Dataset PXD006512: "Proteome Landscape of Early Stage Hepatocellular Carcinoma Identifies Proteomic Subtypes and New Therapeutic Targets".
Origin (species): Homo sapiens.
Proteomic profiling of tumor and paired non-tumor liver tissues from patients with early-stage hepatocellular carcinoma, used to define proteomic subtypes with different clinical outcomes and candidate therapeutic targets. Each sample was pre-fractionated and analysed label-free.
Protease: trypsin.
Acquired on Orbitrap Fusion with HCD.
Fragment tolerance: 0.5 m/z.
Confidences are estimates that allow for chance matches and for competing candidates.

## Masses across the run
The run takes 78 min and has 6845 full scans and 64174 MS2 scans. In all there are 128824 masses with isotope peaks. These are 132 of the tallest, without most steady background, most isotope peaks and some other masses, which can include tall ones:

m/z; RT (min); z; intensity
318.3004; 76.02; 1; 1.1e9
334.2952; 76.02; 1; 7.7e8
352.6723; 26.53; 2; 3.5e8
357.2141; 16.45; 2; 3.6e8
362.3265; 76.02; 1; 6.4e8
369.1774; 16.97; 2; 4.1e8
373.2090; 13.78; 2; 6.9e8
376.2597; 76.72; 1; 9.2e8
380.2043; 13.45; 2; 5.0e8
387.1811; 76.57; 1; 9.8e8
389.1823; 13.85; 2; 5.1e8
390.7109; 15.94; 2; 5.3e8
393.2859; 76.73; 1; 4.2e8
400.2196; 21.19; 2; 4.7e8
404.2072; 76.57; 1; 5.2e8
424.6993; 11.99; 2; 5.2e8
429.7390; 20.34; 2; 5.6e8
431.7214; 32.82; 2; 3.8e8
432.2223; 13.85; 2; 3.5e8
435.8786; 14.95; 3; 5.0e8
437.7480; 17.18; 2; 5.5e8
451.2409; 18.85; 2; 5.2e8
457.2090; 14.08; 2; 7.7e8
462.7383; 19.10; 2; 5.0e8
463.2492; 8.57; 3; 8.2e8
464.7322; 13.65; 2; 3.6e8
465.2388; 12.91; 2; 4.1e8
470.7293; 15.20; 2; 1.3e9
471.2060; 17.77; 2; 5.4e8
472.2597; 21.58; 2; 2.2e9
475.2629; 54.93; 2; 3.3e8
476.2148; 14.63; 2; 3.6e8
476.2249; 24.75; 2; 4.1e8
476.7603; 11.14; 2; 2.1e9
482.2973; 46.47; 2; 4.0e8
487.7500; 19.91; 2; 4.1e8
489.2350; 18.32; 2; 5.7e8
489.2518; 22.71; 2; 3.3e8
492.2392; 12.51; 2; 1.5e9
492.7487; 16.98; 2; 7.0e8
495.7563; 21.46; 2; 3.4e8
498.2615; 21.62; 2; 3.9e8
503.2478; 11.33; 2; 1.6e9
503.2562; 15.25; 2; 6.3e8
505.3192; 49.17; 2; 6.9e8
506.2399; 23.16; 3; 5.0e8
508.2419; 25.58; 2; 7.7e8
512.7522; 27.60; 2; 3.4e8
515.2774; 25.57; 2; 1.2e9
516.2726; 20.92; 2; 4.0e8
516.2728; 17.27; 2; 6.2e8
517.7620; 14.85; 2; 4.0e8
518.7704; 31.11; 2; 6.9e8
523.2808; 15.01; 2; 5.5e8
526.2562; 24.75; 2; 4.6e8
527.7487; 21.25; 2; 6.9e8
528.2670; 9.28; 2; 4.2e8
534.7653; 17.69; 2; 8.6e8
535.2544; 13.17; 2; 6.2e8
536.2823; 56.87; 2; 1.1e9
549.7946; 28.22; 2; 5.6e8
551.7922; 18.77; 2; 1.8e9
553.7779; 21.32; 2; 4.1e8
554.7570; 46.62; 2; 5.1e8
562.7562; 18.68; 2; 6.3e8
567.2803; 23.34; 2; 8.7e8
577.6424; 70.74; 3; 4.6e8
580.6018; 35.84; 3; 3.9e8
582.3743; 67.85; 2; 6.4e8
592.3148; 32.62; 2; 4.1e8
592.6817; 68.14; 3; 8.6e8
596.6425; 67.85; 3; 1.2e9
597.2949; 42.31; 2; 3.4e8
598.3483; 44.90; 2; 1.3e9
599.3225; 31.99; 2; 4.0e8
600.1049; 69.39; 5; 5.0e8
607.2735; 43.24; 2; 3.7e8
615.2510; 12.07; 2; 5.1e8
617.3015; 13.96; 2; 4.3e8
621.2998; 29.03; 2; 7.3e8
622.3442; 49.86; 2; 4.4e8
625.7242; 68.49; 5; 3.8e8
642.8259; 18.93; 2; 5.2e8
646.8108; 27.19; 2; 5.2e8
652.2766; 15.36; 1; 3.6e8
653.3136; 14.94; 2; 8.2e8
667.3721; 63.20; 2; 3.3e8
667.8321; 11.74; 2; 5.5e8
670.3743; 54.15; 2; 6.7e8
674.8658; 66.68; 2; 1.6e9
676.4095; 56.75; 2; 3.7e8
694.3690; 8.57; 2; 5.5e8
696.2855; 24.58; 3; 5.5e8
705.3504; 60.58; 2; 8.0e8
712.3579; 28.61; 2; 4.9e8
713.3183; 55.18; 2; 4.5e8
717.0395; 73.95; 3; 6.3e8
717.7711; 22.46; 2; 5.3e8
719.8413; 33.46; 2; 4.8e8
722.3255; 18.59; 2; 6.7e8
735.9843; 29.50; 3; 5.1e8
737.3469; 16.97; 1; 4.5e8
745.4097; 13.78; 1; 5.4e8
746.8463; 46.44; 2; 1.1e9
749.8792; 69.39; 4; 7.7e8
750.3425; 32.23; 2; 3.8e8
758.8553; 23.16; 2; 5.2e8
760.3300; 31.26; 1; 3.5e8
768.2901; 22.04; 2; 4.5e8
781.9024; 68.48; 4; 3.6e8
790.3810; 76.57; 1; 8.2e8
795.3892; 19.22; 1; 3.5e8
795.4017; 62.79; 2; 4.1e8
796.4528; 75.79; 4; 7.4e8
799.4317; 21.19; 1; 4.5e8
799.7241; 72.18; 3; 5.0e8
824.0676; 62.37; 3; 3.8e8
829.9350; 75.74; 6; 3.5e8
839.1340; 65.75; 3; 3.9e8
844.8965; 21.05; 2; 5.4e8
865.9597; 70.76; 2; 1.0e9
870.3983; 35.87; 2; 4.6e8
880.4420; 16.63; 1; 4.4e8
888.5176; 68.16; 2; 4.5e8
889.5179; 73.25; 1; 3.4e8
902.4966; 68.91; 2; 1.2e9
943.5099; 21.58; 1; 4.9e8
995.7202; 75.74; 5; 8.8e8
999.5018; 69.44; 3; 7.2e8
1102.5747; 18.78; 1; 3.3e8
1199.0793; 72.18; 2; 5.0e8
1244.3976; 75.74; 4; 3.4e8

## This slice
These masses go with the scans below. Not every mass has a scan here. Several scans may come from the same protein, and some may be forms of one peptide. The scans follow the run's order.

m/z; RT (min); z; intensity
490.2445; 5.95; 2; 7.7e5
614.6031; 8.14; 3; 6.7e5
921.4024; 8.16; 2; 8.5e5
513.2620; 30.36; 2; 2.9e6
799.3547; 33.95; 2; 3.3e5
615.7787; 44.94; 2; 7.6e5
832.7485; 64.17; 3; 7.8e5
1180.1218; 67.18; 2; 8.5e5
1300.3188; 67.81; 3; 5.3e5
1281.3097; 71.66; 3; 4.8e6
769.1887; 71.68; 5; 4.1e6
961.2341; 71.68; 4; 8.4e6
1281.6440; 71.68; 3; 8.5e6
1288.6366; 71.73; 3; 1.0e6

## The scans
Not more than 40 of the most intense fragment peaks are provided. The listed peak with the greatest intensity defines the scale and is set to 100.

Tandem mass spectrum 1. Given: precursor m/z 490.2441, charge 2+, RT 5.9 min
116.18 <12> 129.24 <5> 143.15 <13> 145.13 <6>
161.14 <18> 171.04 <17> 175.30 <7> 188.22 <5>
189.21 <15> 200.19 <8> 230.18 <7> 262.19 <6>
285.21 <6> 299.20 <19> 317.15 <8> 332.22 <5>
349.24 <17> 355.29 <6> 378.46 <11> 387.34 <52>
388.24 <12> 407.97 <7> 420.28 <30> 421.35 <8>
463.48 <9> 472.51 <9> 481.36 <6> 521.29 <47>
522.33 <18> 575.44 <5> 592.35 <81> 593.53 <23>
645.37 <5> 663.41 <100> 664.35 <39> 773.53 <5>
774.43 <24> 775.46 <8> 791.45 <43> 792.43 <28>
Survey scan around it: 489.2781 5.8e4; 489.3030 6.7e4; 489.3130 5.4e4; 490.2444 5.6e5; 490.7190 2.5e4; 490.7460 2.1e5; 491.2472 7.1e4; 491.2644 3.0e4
Rank 1: STQAATASSR, 99%
Peak identities: 161.14 is a2 | 171.04 is b2-H2O | 175.30 is y1 | 189.21 is b2 | 262.19 is y2 | 299.20 is b3-H2O | 317.15 is b3 | 349.24 is y3 | 387.34 is y8-H2O 2+ | 388.24 is b4 | 420.28 is y4 | 421.35 is y4 M+1 | 481.36 is prec-H2O 2+ | 521.29 is y5 | 522.33 is y5 M+1 | 575.44 is y6-NH3 | 592.35 is y6 | 593.53 is y6 M+1 | 645.37 is y7-H2O | 663.41 is y7 | 664.35 is y7 M+1 | 773.53 is y8-H2O | 774.43 is y8-NH3 | 775.46 is y8-NH3 M+1 | 791.45 is y8 | 792.43 is y8 M+1

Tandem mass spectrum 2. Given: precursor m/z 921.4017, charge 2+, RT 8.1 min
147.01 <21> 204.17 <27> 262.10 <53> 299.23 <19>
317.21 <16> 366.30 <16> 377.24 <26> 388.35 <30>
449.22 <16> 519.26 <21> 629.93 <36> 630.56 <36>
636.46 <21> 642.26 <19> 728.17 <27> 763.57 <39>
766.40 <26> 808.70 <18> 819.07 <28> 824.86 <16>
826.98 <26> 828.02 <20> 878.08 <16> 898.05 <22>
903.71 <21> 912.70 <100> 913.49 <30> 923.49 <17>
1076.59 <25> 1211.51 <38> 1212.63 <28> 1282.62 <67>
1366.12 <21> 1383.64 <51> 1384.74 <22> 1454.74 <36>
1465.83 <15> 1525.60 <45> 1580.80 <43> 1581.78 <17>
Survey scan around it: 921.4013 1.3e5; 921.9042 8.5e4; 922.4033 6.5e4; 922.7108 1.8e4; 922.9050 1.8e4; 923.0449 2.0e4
Relative to scan 1, the neutral mass is about 862.32 Da heavier. Recurring here: scan 1's b3 and b4. Shifted by that mass: scan 1's y3 to 1211.51 (y11 here), y4 to 1282.62 (y12 here), y5 to 1383.64 (y13 here), y6 to 1454.74 (y14 here), y7 to 1525.60 (y15 here).
Rank 1: STQAATASSRN[+0.9840]SC[+57.0215]AADDK, 98%
Peak identities: 147.01 is y1 | 262.10 is y2 | 299.23 is b3-H2O | 317.21 is b3 | 377.24 is y3 | 388.35 is b4 | 519.26 is y5 | 642.26 is y12 2+ | 728.17 is y14 2+ | 763.57 is y15 2+ | 766.40 is y7 | 878.08 is y17 2+ | 912.70 is prec-H2O 2+ | 1076.59 is b11 | 1211.51 is y11 | 1212.63 is y11 M+1 | 1282.62 is y12 | 1383.64 is y13 | 1384.74 is y13 M+1 | 1454.74 is y14 | 1465.83 is b15 | 1525.60 is y15 | 1580.80 is b16 | 1581.78 is b16 M+1

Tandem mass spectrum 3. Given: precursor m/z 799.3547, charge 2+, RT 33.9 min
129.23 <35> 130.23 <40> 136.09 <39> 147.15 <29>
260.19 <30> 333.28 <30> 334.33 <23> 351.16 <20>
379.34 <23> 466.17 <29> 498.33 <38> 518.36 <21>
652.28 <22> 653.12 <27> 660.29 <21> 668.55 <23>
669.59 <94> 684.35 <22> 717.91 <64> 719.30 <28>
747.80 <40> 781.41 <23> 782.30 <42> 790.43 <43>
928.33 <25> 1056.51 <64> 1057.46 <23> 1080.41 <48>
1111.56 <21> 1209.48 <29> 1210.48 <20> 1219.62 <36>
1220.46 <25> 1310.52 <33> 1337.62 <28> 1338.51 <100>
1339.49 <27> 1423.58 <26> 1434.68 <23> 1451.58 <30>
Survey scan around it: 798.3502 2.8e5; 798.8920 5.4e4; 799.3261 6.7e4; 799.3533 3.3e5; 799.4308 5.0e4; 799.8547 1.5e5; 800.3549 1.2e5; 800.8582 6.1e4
Rank 1: YSGAYGASVSDEELK plus a sodium ion in place of a proton (+21.982 Da), site not determined, 90%
Peak identities: 147.15 is y1 | 260.19 is y2 | 351.16 is a4 | 379.34 is b4 | 518.36 is y4 | 652.28 is b7-H2O | 717.91 is y14 2+ | 790.43 is prec-H2O 2+ | 928.33 is y8 | 1056.51 is y10 | 1057.46 is y10 M+1 | 1080.41 is b11 | 1209.48 is b12 | 1210.48 is b12 M+1 | 1219.62 is y11 | 1220.46 is y11 M+1 | 1338.51 is b13 | 1339.49 is b13 M+1 | 1423.58 is a14 | 1434.68 is y14 | 1451.58 is b14

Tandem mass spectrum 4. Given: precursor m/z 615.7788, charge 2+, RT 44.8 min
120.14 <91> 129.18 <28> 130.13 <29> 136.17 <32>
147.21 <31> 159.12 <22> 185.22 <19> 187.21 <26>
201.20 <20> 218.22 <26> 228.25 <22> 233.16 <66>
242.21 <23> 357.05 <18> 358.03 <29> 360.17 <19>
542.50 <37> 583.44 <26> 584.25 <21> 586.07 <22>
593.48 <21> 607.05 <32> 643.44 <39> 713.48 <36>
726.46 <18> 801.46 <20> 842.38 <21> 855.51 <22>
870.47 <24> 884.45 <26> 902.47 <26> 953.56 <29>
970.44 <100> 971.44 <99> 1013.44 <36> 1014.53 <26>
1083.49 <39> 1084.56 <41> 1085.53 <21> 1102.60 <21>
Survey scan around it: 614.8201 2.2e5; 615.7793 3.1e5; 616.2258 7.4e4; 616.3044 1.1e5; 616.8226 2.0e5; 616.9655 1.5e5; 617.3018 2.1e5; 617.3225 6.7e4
Rank 1: FLDELEDEAK with a sodium ion in place of a proton (+21.982 Da) (unlocalised), 85% / other, 15%
Peak identities: 129.18 is y1-H2O | 130.13 is y1-NH3 | 147.21 is y1 | 201.20 is y2-NH3 | 218.22 is y2 | 233.16 is a2 | 542.50 is y9 2+ | 607.05 is prec-H2O 2+ | 726.46 is y6 | 855.51 is y7 | 884.45 is b7 | 970.44 is y8 | 1013.44 is b8 | 1014.53 is b8 M+1 | 1083.49 is y9 | 1084.56 is b9 | 1085.53 is b9 M+1

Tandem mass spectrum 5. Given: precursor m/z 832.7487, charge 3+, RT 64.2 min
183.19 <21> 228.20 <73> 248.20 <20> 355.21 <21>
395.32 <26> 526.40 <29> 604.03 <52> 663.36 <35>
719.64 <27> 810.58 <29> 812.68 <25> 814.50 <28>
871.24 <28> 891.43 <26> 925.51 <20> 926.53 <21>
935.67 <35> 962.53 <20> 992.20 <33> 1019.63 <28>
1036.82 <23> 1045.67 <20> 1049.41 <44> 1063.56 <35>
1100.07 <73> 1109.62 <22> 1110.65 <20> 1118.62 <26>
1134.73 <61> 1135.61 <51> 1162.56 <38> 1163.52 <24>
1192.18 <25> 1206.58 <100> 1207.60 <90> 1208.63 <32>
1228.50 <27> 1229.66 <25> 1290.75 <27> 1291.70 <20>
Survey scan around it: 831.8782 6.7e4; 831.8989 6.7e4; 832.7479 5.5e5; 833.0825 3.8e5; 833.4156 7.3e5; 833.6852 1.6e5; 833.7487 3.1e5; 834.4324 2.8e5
Rank 1: LNATNIELATVQPGQNFHMFTK with a sodium ion in place of a proton (+21.982 Da); the site is not settled, 90%
Peak identities: 228.20 is b2 | 248.20 is y2 | 395.32 is y3 | 526.40 is y4 | 604.03 is y10 2+ | 663.36 is y5 | 810.58 is y6 | 891.43 is b8 | 926.53 is y16-H2O 2+ | 935.67 is y16 2+ | 962.53 is b9 | 992.20 is y17 2+ | 1045.67 is b10-H2O | 1049.41 is y18 2+ | 1063.56 is b10 | 1109.62 is y9 | 1162.56 is b11 | 1163.52 is b11 M+1 | 1192.18 is y21 2+ | 1206.58 is y10 | 1207.60 is y10 M+1 | 1290.75 is b12 | 1291.70 is b12 M+1

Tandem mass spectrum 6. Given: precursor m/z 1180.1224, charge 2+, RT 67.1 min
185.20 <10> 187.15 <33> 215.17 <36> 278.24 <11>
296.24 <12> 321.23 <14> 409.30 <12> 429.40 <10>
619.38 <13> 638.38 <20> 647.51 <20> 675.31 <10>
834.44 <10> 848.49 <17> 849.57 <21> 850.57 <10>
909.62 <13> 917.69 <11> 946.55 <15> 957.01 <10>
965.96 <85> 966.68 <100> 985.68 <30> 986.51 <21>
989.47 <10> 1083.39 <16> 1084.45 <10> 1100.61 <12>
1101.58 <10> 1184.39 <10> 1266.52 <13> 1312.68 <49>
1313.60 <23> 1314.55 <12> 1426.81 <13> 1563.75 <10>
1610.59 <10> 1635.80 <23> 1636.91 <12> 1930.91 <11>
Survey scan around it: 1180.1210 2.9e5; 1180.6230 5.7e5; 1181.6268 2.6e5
Rank 1: TIITPPTPIIPDDHPLWMSSK, 99%
Peak identities: 187.15 is a2 | 215.17 is b2 | 321.23 is y3 | 429.40 is b4 | 638.38 is y5 | 848.49 is y7 | 917.69 is y16 2+ | 957.01 is y17-H2O 2+ | 965.96 is y17 2+ | 985.68 is y8 | 986.51 is y8 M+1 | 1100.61 is y9 | 1101.58 is y9 M+1 | 1312.68 is y11 | 1313.60 is y11 M+1 | 1635.80 is y14 | 1636.91 is y14 M+1 | 1930.91 is y17

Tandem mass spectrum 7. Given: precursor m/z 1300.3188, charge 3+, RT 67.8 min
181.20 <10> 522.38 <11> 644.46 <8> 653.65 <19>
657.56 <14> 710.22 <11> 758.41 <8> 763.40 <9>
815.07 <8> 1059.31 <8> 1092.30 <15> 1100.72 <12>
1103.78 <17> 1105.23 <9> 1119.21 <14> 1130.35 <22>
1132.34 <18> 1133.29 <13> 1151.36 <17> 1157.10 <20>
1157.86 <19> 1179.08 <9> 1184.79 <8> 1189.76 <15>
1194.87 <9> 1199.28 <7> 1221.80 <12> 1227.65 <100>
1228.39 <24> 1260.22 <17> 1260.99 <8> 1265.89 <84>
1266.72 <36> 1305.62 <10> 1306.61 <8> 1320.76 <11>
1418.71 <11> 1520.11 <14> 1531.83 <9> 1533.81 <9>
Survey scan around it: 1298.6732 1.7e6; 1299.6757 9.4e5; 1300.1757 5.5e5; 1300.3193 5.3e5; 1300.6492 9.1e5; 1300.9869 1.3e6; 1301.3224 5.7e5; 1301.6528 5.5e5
Rank 1: DPNPMH[+57.0215]IDATFNIIGPGIVLSNPDRPC[+57.0215]HQIDLFK, 20% / DPNPM[+57.0215]HIDATFNIIGPGIVLSNPDRPC[+57.0215]HQIDLFK, 10% / other, 70%
Positional isomers that this scan does not fully resolve.
Peak identities, assuming the first: 522.38 is y4 | 657.56 is y10 2+ | 763.40 is y6 | 1103.78 is y19 2+ | 1132.34 is y20 2+

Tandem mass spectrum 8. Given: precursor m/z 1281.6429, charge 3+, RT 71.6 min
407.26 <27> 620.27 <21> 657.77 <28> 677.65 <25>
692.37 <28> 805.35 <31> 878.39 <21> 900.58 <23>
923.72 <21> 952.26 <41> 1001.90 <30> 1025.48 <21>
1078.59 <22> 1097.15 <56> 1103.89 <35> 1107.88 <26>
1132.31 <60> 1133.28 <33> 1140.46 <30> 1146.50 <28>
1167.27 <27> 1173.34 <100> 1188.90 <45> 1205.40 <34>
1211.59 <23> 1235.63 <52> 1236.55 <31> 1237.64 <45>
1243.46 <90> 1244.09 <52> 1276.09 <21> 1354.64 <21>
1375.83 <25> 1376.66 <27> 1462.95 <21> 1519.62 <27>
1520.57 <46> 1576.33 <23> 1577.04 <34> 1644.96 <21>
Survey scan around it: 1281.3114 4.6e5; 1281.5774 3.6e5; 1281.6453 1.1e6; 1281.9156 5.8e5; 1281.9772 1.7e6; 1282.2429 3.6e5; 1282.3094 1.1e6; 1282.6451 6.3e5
Rank 1: DPNPMHIDATFN[+0.9840]IIGPGIVLSNPDRPC[+57.0215]HQIDLFK, 25% / DPNPMHIDATFNIIGPGIVLSNPDRPC[+57.0215]HQIDLFK as its M+1 isotope, 25% / DPNPMHIDATFNIIGPGIVLSN[+0.9840]PDRPC[+57.0215]HQIDLFK, 15% / DPNPMHIDATFNIIGPGIVLSNPDRPC[+57.0215]HQ[+0.9840]IDLFK, 5% / other, 30%
Peak identities, assuming the first: 407.26 is y3 | 620.27 is b11 2+ | 657.77 is y10 2+ | 677.65 is b12 2+ | 692.37 is b6 | 805.35 is b7 | 900.58 is y7 | 1097.15 is y29 3+ | 1103.89 is y19 2+ | 1107.88 is b30 3+ | 1132.31 is y20 2+ | 1140.46 is y9-NH3 or b31-H2O 3+ | 1146.50 is b31 3+ | 1167.27 is y31-H2O 3+ or y31-NH3 3+ | 1173.34 is y31 3+ | 1188.90 is y21 2+ | 1211.59 is a11 | 1243.46 is y33 3+ | 1354.64 is b12 | 1376.66 is y24 2+ | 1519.62 is y27 2+ | 1576.33 is y28 2+ | 1644.96 is y29 2+

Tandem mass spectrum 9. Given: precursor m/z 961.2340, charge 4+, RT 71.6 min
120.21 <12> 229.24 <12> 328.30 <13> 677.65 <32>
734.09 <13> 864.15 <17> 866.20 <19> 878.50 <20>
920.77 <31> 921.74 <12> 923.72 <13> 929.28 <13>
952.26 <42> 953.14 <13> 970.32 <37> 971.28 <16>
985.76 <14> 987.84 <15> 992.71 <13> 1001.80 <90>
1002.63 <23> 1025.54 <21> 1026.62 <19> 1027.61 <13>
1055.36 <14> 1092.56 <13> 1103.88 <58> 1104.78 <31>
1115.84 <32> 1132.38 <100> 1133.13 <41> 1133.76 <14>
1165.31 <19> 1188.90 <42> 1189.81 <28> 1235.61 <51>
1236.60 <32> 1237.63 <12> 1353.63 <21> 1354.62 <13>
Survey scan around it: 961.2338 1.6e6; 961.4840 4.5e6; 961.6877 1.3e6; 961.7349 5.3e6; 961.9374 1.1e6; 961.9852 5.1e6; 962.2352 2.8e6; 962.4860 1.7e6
Rank 1: DPNPMHIDATFNIIGPGIVLSNPDRPC[+57.0215]HQIDLFK, 90%
Peak identities: 120.21 is immonium F | 677.65 is b12 2+ | 734.09 is b13 2+ | 864.15 is y14 2+ | 920.77 is y15 2+ | 952.26 is b18 2+ | 970.32 is y16 2+ | 1001.80 is b19 2+ | 1055.36 is y18 2+ | 1092.56 is b10 | 1103.88 is y19 2+ | 1132.38 is y20 2+ | 1188.90 is y21 2+ | 1353.63 is b12 | 1354.62 is b12 M+1

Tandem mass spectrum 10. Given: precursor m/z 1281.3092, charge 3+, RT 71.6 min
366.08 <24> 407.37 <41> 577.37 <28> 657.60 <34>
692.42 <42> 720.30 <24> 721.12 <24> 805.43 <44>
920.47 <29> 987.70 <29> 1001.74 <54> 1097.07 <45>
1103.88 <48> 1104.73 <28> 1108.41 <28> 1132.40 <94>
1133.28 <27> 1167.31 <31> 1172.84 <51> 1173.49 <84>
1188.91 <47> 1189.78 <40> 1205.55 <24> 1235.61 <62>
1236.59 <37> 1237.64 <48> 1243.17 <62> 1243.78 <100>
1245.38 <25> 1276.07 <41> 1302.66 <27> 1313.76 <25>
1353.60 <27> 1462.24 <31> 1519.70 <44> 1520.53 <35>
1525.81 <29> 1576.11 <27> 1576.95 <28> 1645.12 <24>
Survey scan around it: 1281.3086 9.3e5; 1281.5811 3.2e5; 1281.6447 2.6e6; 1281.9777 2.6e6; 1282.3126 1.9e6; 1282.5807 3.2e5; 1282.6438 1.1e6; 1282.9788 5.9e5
The same neutral mass as scan 9, in a different charge state and at about the same time. Shared peaks include scan 9's b12, y19 2+, y20 2+ and y21 2+.
Rank 1: DPNPMHIDATFNIIGPGIVLSNPDRPC[+57.0215]HQIDLFK, 90%
Peak identities: 407.37 is y3 | 657.60 is y10 2+ | 692.42 is b6 | 805.43 is b7 | 920.47 is b8 | 1097.07 is y29 3+ | 1103.88 is y19 2+ | 1132.40 is y20 2+ | 1172.84 is y31 3+ | 1188.91 is y21 2+ | 1243.17 is y33 3+ | 1245.38 is y22 2+ | 1302.66 is y23 2+ | 1313.76 is y10 | 1353.60 is b12 | 1462.24 is y26 2+ | 1519.70 is y27 2+ | 1525.81 is y12 | 1576.11 is y28 2+

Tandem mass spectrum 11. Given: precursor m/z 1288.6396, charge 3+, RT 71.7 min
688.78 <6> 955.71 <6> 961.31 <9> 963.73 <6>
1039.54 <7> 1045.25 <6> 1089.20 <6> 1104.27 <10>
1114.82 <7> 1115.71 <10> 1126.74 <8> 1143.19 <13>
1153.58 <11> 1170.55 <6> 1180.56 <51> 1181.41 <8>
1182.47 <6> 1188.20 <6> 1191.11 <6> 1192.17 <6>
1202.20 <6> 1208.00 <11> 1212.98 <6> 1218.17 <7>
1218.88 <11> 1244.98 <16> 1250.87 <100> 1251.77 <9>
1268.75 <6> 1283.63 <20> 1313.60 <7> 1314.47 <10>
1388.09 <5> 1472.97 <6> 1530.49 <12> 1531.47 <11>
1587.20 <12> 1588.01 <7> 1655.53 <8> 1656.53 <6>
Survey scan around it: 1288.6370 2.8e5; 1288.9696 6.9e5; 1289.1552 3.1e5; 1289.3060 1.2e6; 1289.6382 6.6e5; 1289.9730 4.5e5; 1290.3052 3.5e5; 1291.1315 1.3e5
Rank 1: DPNPMHIDATFNIIGPGIVLSNPDRPC[+57.0215]HQIDLFK + a sodium ion in place of a proton (+21.982 Da) (site open), 40% / other, 60%
Peak identities: 963.73 is b18 2+ | 1153.58 is b31 3+ | 1218.17 is y32 3+ | 1218.88 is b23 2+ | 1313.60 is y10 | 1530.49 is y27 2+ | 1587.20 is y28 2+ | 1655.53 is y29 2+

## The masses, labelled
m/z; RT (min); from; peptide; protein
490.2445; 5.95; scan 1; STQAATASSR; GATM
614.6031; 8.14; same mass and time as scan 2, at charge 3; STQAATASSRN[+0.9840]SC[+57.0215]AADDK; GATM
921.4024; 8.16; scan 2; STQAATASSRN[+0.9840]SC[+57.0215]AADDK; GATM
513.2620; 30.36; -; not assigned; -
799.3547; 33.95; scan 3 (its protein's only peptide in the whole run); YSGAYGASVSDEELK with a sodium ion in place of a proton (+21.982 Da) (unlocalised); CHCHD3 (rests on one peptide)
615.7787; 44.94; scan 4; FLDELEDEAK, carrying a sodium ion in place of a proton (+21.982 Da) at an undetermined site; COA3
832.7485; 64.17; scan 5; LNATNIELATVQPGQNFHMFTK + a sodium ion in place of a proton (+21.982 Da) (site open); PSMA5
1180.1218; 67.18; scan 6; TIITPPTPIIPDDHPLWMSSK; GATM
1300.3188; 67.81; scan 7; DPNPMH[+57.0215]IDATFNIIGPGIVLSNPDRPC[+57.0215]HQIDLFK (only a guess); GATM, if the peptide is right
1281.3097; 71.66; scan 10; DPNPMHIDATFNIIGPGIVLSNPDRPC[+57.0215]HQIDLFK; GATM
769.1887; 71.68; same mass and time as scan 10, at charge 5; DPNPMHIDATFNIIGPGIVLSNPDRPC[+57.0215]HQIDLFK; GATM
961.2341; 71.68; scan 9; DPNPMHIDATFNIIGPGIVLSNPDRPC[+57.0215]HQIDLFK; GATM
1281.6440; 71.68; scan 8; DPNPMHIDATFN[+0.9840]IIGPGIVLSNPDRPC[+57.0215]HQIDLFK (only a guess); GATM, if the peptide is right
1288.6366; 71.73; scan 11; DPNPMHIDATFNIIGPGIVLSNPDRPC[+57.0215]HQIDLFK with a sodium ion in place of a proton (+21.982 Da); the site is not settled (only a guess); GATM, if the peptide is right

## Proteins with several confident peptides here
- Scans 1, 2, 6, 9 and 10: 4 peptides of Glycine amidinotransferase, mitochondrial (GATM, P50440). These scans cover residues 38-55, 298-331 and 336-356 of its 423 residues. Scans 7, 8 and 11 may belong here too.